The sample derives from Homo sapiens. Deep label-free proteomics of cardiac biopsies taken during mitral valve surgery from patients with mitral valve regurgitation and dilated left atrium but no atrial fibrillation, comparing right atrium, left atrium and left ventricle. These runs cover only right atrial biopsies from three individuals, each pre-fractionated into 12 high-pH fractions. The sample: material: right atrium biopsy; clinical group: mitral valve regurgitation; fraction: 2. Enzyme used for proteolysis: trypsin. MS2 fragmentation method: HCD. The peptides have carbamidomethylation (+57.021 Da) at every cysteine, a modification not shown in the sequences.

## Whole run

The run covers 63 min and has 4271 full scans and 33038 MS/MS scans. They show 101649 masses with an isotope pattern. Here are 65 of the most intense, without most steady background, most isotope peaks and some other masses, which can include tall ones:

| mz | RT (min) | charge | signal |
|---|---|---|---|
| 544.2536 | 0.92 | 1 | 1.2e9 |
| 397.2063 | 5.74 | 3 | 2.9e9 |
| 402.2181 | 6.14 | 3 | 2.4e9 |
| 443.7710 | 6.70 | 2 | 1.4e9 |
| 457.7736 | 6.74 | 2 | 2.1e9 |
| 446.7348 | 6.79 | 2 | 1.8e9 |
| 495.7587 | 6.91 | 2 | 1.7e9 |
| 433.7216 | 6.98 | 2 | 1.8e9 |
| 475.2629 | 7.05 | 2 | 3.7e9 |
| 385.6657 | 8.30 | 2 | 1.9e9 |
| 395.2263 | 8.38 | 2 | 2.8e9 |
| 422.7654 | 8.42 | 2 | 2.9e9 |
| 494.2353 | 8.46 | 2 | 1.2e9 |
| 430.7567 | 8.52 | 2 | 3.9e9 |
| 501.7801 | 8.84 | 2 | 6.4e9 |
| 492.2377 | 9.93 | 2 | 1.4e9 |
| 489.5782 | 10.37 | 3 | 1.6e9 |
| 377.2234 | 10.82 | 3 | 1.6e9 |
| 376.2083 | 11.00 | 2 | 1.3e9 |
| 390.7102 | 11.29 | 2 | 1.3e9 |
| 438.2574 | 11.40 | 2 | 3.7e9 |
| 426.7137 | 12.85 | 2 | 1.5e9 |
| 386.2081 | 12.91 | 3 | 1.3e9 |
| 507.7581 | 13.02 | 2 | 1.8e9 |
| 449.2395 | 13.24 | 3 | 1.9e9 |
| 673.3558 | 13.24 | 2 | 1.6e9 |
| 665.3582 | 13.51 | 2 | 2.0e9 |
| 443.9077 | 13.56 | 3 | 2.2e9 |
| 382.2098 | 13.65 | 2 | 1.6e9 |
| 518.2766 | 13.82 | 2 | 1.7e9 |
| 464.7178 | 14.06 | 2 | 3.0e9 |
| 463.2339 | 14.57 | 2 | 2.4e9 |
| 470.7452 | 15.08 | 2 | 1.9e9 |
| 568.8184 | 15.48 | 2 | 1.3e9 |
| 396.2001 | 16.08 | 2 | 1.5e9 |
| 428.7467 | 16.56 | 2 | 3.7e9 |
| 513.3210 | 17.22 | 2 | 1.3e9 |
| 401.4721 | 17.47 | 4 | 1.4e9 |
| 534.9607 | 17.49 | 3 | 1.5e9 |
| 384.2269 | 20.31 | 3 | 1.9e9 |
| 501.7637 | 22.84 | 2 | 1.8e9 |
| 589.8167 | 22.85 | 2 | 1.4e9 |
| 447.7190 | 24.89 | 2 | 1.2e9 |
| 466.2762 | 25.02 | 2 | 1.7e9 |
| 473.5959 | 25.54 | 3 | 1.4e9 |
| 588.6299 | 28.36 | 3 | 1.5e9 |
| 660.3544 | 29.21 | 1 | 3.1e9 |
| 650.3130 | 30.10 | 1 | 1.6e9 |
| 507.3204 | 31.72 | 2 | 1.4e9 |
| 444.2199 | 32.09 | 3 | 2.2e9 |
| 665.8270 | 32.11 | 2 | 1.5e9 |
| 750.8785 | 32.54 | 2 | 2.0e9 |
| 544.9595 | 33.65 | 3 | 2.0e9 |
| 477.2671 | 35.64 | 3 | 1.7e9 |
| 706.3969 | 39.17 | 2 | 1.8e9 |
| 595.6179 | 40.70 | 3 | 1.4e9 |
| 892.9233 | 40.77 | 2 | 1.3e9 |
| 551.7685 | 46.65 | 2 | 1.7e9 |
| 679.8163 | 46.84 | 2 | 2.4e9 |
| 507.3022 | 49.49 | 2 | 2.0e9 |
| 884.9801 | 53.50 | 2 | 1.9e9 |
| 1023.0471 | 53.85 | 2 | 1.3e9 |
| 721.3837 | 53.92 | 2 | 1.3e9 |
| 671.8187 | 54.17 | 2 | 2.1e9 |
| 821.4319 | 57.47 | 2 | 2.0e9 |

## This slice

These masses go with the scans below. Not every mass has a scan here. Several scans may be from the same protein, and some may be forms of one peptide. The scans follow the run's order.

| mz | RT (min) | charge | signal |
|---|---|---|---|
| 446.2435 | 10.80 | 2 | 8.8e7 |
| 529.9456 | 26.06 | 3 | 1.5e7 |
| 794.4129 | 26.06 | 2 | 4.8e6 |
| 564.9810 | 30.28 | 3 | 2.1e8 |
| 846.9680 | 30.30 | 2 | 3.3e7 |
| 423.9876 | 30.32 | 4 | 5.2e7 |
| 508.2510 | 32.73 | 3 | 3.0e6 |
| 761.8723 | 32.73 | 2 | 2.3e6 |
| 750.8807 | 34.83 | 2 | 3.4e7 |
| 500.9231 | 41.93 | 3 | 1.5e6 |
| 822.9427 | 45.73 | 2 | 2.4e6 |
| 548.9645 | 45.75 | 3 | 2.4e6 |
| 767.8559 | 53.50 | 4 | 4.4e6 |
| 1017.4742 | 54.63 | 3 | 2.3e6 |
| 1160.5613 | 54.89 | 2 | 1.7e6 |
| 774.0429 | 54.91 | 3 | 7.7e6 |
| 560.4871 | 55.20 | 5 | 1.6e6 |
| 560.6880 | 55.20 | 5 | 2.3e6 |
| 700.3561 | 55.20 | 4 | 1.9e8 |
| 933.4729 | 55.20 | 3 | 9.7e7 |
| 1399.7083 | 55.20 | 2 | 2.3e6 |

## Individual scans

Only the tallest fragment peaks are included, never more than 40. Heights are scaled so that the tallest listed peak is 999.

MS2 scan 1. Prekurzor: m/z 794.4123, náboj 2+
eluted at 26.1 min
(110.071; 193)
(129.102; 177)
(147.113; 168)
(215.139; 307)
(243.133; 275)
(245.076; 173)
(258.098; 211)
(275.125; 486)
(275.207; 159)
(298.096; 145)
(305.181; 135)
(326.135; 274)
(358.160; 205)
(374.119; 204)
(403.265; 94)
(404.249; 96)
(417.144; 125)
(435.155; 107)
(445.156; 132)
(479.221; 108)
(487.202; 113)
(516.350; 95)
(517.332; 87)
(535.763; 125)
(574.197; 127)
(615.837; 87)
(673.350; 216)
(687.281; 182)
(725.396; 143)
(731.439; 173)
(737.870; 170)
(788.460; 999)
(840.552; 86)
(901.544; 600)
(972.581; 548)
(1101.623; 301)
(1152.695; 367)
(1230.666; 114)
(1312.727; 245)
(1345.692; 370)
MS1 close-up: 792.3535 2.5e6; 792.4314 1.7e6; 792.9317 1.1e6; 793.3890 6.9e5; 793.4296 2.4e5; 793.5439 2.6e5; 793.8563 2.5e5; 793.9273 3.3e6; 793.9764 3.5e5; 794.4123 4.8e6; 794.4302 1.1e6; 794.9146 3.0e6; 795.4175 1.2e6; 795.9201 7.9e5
What each peak is:
147.113  y1
275.207  y2
403.265  y3
516.350  y4
731.439  y6
788.460  y7
901.544  y8
972.581  y9
1101.623  y10
1230.666  y11
615.837  y11^2
1345.692  y12
673.350  y12^2
737.870  y13^2
243.133  b2
358.160  b3
487.202  b4
687.281  b6
129.102  y1-H2O
215.139  a2
245.076  int ED
374.119  int EDE
445.156  int DEQ(+0.98)A
Match: IEDEQ(+0.98)ALGSQLQKK (confidence 0.99)

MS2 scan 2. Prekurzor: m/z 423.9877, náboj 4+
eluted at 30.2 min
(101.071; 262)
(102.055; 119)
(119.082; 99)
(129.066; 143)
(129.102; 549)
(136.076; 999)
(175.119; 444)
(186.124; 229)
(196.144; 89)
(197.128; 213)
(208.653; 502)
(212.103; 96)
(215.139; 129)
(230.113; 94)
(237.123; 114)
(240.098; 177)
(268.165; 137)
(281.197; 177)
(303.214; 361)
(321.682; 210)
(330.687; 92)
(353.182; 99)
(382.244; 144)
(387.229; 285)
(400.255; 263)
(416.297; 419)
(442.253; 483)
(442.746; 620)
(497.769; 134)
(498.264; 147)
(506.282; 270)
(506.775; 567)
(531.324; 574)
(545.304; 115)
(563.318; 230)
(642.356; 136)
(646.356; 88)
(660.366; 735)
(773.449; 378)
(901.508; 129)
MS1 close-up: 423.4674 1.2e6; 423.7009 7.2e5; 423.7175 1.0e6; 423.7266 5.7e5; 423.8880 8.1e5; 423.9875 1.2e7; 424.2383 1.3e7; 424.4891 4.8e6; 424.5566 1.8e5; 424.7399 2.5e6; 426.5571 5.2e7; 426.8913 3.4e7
What each peak is:
175.119  y1
303.214  y2
416.297  y3
208.653  y3^2
531.324  y4
660.366  y5
330.687  y5^2
773.449  y6
387.229  y6^2
901.508  y7
186.124  b2
400.255  b4
563.318  b5
642.356  y5-H2O
321.682  y5-H2O^2
442.253  y7-H2O^2
442.746  y7-NH3^2
506.282  y8-H2O^2
506.775  y8-NH3^2
281.197  b3-H2O
382.244  b4-H2O
545.304  b5-H2O
646.356  b6-H2O
197.128  int LT-H2O
212.103  int TQ-H2O
215.139  int LT
230.113  int TQ
101.071  immonium Q
102.055  immonium E
136.076  immonium Y
Match: GKLTYTQQLEDLKR (confidence 0.99)

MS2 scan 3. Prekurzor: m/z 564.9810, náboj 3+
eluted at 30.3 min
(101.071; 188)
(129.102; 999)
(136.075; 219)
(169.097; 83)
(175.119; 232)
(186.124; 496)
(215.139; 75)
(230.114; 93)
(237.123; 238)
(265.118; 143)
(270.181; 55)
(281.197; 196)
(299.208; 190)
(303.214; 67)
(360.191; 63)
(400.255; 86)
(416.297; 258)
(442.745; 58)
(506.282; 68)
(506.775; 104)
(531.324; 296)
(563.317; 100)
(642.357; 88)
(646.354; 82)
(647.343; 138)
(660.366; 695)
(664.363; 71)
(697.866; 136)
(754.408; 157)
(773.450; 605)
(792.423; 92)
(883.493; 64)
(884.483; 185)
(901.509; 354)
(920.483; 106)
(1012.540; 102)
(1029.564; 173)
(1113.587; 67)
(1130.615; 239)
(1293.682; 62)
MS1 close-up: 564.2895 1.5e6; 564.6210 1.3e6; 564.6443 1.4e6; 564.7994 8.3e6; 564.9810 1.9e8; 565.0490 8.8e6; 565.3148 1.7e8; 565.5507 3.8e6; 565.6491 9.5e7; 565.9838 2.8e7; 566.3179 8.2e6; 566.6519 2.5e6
Same neutral mass as scan 2, in a different charge state and at about the same time. The peaks in common include scan 2's b5, y1, y2, y3, y4, y5, y6 and y7.
What each peak is:
175.119  y1
303.214  y2
416.297  y3
531.324  y4
660.366  y5
773.450  y6
901.509  y7
1029.564  y8
1130.615  y9
1293.682  y10
647.343  y10^2
697.866  y11^2
754.408  y12^2
186.124  b2
299.208  b3
400.255  b4
563.317  b5
664.363  b6
792.423  b7
920.483  b8
642.357  y5-H2O
883.493  y7-H2O
884.483  y7-NH3
442.745  y7-NH3^2
1012.540  y8-NH3
506.282  y8-H2O^2
506.775  y8-NH3^2
1113.587  y9-NH3
169.097  b2-NH3
281.197  b3-H2O
646.354  b6-H2O
215.139  int LT
230.114  int TQ
237.123  int TY-CO
265.118  int TY
101.071  immonium Q
136.075  immonium Y
Match: GKLTYTQQLEDLKR (confidence 0.99)

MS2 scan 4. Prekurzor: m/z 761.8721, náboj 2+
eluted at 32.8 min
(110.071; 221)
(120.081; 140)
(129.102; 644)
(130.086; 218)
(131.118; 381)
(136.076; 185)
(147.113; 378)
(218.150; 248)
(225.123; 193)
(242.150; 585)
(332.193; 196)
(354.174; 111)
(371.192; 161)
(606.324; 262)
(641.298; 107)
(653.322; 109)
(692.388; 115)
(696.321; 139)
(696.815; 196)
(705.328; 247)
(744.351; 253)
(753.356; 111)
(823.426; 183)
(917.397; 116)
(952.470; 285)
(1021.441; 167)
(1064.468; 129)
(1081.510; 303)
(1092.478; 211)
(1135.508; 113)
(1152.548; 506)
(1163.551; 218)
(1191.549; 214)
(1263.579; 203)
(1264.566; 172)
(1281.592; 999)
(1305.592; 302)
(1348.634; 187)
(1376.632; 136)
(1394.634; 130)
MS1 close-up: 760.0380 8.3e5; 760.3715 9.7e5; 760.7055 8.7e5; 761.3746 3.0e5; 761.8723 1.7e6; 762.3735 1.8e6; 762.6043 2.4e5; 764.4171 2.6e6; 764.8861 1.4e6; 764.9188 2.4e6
What each peak is:
147.113  y1
218.150  y2
332.193  y3
653.322  y6
823.426  y8
952.470  y9
1081.510  y10
1152.548  y11
1281.592  y12
641.298  y12^2
705.328  y13^2
242.150  b2
371.192  b3
1021.441  b9
1092.478  b10
1191.549  b11
1305.592  b12
1376.632  b13
129.102  y1-H2O
130.086  y1-NH3
1263.579  y12-H2O
1264.566  y12-NH3
696.321  y13-H2O^2
696.815  y13-NH3^2
225.123  b2-NH3
1163.551  a11
1348.634  a13
753.356  p-NH3^2
Match: LQEAEEAVEAVNAK and a sodium ion in place of a proton (+21.982 Da), position not fixed by the fragments (confidence 0.90)

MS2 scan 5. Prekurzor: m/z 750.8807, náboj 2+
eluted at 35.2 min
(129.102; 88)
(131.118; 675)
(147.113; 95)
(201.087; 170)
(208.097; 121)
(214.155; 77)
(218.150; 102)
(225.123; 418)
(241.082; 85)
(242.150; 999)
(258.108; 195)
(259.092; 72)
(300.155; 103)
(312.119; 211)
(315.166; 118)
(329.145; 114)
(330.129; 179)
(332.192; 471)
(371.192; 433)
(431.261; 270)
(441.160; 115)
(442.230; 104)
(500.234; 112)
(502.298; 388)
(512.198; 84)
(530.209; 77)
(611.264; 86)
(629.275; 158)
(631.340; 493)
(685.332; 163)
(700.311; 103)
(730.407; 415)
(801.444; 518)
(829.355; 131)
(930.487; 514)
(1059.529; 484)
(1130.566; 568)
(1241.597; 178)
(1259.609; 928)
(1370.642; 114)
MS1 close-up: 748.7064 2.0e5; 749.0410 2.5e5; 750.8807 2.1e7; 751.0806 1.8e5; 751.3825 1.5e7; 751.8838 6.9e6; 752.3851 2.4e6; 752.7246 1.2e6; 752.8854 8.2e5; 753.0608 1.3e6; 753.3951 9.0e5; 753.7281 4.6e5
Relative to scan 4, this peptide measures about 21.98 Da lighter. Shared peaks include scan 4's b2, b3, y1, y2 and y3. Shifted by that mass: scan 4's y6 to 631.340, y8 to 801.444, y9 to 930.487, y10 to 1059.529, y11 to 1130.566.
What each peak is:
147.113  y1
218.150  y2
332.192  y3
431.261  y4
502.298  y5
631.340  y6
730.407  y7
801.444  y8
930.487  y9
1059.529  y10
1130.566  y11
1259.609  y12
242.150  b2
371.192  b3
442.230  b4
700.311  b6
129.102  y1-H2O
315.166  y3-NH3
1241.597  y12-H2O
1370.642  y13-NH3
685.332  y13-H2O^2
225.123  b2-NH3
214.155  a2
201.087  int EA
241.082  int EE-H2O
258.108  int QE
259.092  int EE
300.155  int EAV
312.119  int EAE-H2O
329.145  int QEA
330.129  int EAE
Match: LQEAEEAVEAVNAK (confidence 0.99)

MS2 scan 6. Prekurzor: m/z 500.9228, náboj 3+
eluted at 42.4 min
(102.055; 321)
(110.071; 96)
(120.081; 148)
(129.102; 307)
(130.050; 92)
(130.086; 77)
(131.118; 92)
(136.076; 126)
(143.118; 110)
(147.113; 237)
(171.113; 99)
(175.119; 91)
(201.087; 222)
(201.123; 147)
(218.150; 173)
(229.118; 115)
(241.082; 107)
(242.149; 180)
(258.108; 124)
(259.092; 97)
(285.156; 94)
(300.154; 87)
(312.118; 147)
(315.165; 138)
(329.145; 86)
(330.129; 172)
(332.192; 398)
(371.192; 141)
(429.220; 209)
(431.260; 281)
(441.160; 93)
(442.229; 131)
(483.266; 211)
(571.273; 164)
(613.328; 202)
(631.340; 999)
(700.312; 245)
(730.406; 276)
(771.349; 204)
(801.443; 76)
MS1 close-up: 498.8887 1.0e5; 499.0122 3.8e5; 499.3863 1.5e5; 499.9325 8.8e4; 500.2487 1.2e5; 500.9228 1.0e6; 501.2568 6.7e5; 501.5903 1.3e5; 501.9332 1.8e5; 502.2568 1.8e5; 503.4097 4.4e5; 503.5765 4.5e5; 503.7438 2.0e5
The same neutral mass as scan 5, at another charge, but 7 min later. Shared peaks include that scan's b6, y1, y2, y3, y4, y6, y7 and y8.
What each peak is:
147.113  y1
218.150  y2
332.192  y3
431.260  y4
631.340  y6
730.406  y7
801.443  y8
242.149  b2
371.192  b3
442.229  b4
571.273  b5
700.312  b6
771.349  b7
129.102  y1-H2O
130.086  y1-NH3
201.123  y2-NH3
315.165  y3-NH3
613.328  y6-H2O
143.118  int AV-CO
171.113  int AV
201.087  int EA
229.118  int VE
241.082  int EE-H2O
258.108  int QE
259.092  int EE
285.156  int AVN
300.154  int EAV
312.118  int EAE-H2O
329.145  int QEA
330.129  int EAE
102.055  immonium E
Match: LQEAEEAVEAVNAK (confidence 0.99)

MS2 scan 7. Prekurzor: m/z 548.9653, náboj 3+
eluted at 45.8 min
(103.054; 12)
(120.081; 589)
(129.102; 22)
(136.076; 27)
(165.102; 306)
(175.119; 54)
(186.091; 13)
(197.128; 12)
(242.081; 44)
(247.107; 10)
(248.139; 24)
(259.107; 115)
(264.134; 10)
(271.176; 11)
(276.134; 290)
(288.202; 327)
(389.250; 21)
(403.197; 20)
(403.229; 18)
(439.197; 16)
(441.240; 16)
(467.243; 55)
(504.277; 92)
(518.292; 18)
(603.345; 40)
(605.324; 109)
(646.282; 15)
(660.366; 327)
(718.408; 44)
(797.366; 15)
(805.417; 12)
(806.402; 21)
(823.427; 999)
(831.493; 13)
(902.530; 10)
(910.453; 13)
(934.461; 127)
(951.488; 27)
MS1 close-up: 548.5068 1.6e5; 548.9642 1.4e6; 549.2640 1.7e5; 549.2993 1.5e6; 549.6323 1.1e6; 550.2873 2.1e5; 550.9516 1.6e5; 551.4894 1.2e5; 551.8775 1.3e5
What each peak is:
175.119  y1
389.250  y3
518.292  y4
605.324  y5
718.408  y6
831.493  y7
902.530  y8
797.366  b7-NH3
910.453  b8-NH3
Match: QLDEKEALISQ(+0.98)LTR (confidence 0.90)

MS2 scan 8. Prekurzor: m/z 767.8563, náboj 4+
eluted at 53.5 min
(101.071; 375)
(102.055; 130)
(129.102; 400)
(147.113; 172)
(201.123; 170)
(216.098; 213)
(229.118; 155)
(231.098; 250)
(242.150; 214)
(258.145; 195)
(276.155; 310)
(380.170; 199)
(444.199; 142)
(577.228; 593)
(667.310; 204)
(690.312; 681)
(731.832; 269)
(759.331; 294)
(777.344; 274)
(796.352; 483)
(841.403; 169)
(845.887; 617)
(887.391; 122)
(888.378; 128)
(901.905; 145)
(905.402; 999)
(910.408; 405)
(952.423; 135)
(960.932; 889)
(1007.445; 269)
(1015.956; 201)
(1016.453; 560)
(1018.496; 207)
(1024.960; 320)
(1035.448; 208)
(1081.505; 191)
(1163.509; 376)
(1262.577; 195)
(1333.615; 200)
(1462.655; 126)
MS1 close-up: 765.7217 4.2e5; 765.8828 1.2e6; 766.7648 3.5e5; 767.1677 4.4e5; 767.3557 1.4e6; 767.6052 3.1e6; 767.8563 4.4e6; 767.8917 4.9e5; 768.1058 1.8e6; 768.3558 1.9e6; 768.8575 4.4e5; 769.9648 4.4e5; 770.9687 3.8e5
What each peak is:
147.113  y1
276.155  y2
1035.448  y8
1163.509  y9
1262.577  y10
1333.615  y11
667.310  y11^2
1462.655  y12
731.832  y12^2
796.352  y13^2
845.887  y14^2
910.408  y15^2
960.932  y16^2
1024.960  y17^2
1081.505  y18^2
577.228  b5
690.312  b6
777.344  b7
905.402  b8
129.102  y1-H2O
258.145  y2-H2O
952.423  y16-NH3^2
1015.956  y17-H2O^2
1016.453  y17-NH3^2
759.331  b7-H2O
380.170  b7-H2O^2
841.403  b8-CH4SO
887.391  b8-H2O
888.378  b8-NH3
201.123  int LS
216.098  int SQ
229.118  int DL
231.098  int TE
242.150  int QL
101.071  immonium Q
102.055  immonium E
Match: KM(+15.99)DADLSQLQTEVEEAVQECRNAEEK via the M+2 peak (confidence 0.99)

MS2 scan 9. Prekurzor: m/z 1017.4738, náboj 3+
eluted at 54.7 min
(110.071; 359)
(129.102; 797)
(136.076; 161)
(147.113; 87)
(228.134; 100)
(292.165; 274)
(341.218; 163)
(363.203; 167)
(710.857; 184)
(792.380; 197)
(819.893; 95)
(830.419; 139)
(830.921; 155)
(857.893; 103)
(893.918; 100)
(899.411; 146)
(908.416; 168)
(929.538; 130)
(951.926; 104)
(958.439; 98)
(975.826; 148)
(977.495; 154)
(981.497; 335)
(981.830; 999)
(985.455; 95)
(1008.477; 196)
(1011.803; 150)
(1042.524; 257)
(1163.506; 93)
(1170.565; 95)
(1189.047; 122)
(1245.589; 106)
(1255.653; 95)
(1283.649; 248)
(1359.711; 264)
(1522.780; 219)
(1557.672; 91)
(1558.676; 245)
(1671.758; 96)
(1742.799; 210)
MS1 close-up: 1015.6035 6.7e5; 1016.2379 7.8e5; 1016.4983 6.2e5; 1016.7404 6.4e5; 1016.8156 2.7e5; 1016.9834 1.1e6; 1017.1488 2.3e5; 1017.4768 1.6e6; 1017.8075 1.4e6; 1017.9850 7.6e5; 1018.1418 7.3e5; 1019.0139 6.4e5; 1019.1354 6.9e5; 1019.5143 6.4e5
What each peak is:
147.113  y1
1163.506  y9
1189.047  y20^2
1245.589  y21^2
1008.477  b18^2
129.102  y1-H2O
951.926  y16-H2O^2
985.455  b9-NH3
1011.803  p-NH3^3
Match: KMDADLSQLQTEVEEAVQECRNAEEK (confidence 0.60)

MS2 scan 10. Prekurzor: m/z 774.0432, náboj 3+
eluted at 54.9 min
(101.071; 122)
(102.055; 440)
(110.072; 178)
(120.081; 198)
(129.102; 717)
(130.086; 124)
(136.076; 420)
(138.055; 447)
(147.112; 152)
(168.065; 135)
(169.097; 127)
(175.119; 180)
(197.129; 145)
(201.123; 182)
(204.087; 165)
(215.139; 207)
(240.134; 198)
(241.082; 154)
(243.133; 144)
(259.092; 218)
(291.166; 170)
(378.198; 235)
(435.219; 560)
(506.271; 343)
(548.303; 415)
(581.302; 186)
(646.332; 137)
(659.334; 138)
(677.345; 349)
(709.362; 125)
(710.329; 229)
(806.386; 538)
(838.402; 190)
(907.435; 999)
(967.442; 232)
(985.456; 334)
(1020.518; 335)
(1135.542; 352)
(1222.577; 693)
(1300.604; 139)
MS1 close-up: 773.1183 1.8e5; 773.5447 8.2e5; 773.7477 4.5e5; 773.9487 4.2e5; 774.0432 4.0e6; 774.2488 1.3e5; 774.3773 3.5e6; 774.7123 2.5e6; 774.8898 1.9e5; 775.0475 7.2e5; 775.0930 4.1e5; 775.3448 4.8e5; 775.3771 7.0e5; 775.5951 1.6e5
What each peak is:
147.112  y1
291.166  y3
378.198  y4
435.219  y5
548.303  y6
677.345  y7
806.386  y8
907.435  y9
1020.518  y10
1135.542  y11
1222.577  y12
985.456  b8
1300.604  b11
129.102  y1-H2O
130.086  y1-NH3
659.334  y7-H2O
581.302  b5-H2O
709.362  b6-H2O
838.402  b7-H2O
967.442  b8-H2O
102.055  a1
197.129  int LT-H2O
201.123  int IS
215.139  int LT
241.082  int EE-H2O
243.133  int EI
259.092  int EE
101.071  immonium Q
Match: ENKNLQEEISDLTEQ(+0.98)LGSSGK (confidence 0.99)

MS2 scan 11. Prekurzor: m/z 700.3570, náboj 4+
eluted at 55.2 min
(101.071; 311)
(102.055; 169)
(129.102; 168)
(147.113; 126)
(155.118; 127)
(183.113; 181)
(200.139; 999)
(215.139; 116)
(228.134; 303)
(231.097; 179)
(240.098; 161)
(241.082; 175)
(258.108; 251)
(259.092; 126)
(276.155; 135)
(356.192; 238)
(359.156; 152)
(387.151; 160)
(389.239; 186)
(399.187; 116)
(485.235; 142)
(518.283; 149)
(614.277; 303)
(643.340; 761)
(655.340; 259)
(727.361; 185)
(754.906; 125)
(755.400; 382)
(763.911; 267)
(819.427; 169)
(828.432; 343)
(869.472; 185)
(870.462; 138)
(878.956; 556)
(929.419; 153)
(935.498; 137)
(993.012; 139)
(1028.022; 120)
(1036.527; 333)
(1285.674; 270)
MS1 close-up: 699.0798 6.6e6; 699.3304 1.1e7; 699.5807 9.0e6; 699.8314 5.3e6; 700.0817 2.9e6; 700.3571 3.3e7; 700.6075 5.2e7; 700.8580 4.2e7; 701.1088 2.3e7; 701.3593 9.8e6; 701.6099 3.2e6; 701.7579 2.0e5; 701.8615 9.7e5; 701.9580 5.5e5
What each peak is:
147.113  y1
276.155  y2
389.239  y3
518.283  y4
655.340  y5
869.472  y7
1285.674  y12
643.340  y12^2
763.911  y14^2
828.432  y15^2
878.956  y16^2
935.498  y17^2
993.012  y18^2
1036.527  y19^2
228.134  b2
356.192  b3
485.235  b4
614.277  b5
727.361  b6
929.419  b8
129.102  y1-H2O
754.906  y14-H2O^2
755.400  y14-NH3^2
819.427  y15-H2O^2
1028.022  y19-NH3^2
200.139  a2
215.139  int LT
231.097  int TE
240.098  int QE-H2O
241.082  int EE-H2O
258.108  int QE
259.092  int EE
359.156  int TEQ
387.151  int QEE
101.071  immonium Q
102.055  immonium E
Match: NLQEEISDLTEQLGSSGKTIHELEK (confidence 0.99)

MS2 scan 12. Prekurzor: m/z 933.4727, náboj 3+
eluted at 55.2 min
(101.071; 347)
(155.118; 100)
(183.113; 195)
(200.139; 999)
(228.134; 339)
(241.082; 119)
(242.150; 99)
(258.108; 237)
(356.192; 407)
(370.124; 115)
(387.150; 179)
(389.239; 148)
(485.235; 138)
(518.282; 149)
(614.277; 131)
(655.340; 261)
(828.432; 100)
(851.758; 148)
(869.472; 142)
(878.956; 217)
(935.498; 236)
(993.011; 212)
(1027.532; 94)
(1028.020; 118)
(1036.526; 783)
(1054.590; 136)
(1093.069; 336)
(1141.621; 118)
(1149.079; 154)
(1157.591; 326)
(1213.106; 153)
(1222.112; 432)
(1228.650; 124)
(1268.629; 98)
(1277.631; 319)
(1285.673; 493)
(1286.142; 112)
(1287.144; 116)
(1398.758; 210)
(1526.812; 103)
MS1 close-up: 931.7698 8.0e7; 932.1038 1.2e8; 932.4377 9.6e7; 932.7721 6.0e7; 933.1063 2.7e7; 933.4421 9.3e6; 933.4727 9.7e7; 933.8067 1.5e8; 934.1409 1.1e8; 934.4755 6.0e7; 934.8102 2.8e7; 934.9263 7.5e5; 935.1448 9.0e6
The same neutral mass as scan 11, in a different charge state and at about the same time. Recurring here: scan 11's y5, y7, y12, y15^2, y16^2, y17^2, y18^2 and y19^2.
What each peak is:
389.239  y3
518.282  y4
655.340  y5
869.472  y7
1054.590  y9
1141.621  y10
1228.650  y11
1285.673  y12
1398.758  y13
1526.812  y14
828.432  y15^2
878.956  y16^2
935.498  y17^2
993.011  y18^2
1036.526  y19^2
1093.069  y20^2
1157.591  y21^2
1222.112  y22^2
1286.142  y23^2
228.134  b2
356.192  b3
485.235  b4
614.277  b5
1027.532  y19-H2O^2
1028.020  y19-NH3^2
1149.079  y21-NH3^2
1213.106  y22-H2O^2
1277.631  y23-NH3^2
200.139  a2
242.150  int LQ
258.108  int QE
387.150  int QEE
101.071  immonium Q
Match: NLQEEISDLTEQLGSSGKTIHELEK (confidence 0.99)

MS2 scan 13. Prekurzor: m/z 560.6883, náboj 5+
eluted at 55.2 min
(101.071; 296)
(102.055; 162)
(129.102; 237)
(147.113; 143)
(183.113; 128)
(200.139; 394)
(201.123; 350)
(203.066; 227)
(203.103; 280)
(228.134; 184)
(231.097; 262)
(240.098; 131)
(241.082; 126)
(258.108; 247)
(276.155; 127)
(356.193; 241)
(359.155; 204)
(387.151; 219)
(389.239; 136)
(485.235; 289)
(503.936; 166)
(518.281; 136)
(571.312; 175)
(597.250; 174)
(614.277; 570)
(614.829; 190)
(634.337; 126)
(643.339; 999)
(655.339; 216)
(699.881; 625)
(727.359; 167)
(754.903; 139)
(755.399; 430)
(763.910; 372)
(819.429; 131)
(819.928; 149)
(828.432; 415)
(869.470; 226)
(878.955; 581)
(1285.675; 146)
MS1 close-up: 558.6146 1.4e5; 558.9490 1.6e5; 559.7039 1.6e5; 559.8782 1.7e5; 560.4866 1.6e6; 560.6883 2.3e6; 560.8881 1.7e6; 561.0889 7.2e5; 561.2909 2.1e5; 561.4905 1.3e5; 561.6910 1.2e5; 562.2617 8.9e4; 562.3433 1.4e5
What each peak is:
147.113  y1
276.155  y2
389.239  y3
518.281  y4
655.339  y5
869.470  y7
571.312  y10^2
614.829  y11^2
1285.675  y12
643.339  y12^2
699.881  y13^2
763.910  y14^2
828.432  y15^2
878.955  y16^2
228.134  b2
356.193  b3
485.235  b4
614.277  b5
727.359  b6
129.102  y1-H2O
634.337  y12-H2O^2
754.903  y14-H2O^2
755.399  y14-NH3^2
819.429  y15-H2O^2
597.250  b5-NH3
200.139  a2
183.113  int IS-H2O
201.123  int IS
203.066  int SD
203.103  int TE-CO
231.097  int TE
240.098  int QE-H2O
258.108  int QE
359.155  int TEQ
387.151  int QEE
101.071  immonium Q
102.055  immonium E
819.928  y15-H2O^2 iso1
Match: NLQEEISDLTEQLGSSGKTIHELEK via the M+1 peak (confidence 0.99)

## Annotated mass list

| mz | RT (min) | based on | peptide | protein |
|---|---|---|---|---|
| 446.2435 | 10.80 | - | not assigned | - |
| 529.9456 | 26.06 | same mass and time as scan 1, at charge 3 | IEDEQ(+0.98)ALGSQLQKK | MYH7 |
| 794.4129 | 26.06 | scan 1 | IEDEQ(+0.98)ALGSQLQKK | MYH7 |
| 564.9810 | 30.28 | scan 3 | GKLTYTQQLEDLKR | MYH7 |
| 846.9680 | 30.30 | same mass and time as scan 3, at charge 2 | GKLTYTQQLEDLKR | MYH7 |
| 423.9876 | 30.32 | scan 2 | GKLTYTQQLEDLKR | MYH7 |
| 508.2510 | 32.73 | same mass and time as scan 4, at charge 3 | LQEAEEAVEAVNAK plus a sodium ion in place of a proton (+21.982 Da), site not determined | MYH7 |
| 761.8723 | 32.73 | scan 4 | LQEAEEAVEAVNAK plus a sodium ion in place of a proton (+21.982 Da), site not determined | MYH7 |
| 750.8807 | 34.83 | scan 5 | LQEAEEAVEAVNAK | MYH7 |
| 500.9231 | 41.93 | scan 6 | LQEAEEAVEAVNAK | MYH7 |
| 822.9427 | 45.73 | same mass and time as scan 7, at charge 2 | QLDEKEALISQ(+0.98)LTR | MYH7 |
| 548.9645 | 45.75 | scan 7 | QLDEKEALISQ(+0.98)LTR | MYH7 |
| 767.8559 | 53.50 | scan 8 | KM(+15.99)DADLSQLQTEVEEAVQECRNAEEK via the M+2 peak | MYH7 |
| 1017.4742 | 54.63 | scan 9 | KMDADLSQLQTEVEEAVQECRNAEEK (uncertain) | MYH7, if the peptide is right |
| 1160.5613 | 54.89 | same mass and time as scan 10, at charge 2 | ENKNLQEEISDLTEQ(+0.98)LGSSGK | MYH7 |
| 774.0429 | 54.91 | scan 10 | ENKNLQEEISDLTEQ(+0.98)LGSSGK | MYH7 |
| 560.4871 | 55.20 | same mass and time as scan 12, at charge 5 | NLQEEISDLTEQLGSSGKTIHELEK | MYH7 |
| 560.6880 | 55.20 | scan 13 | NLQEEISDLTEQLGSSGKTIHELEK via the M+1 peak | MYH7 |
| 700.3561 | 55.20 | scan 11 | NLQEEISDLTEQLGSSGKTIHELEK | MYH7 |
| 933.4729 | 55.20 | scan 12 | NLQEEISDLTEQLGSSGKTIHELEK | MYH7 |
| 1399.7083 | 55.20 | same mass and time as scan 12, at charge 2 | NLQEEISDLTEQLGSSGKTIHELEK | MYH7 |

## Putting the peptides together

- Scans 1, 2, 3, 4, 5, 6, 7, 8, 10, 11, 12 and 13: 7 peptides of Myosin-7 (MYH7, P12883). These scans cover residues 1094-1107, 1290-1317, 1397-1410, 1501-1528 and 1729-1754 of its 1935 residues. Scan 9 may belong here too.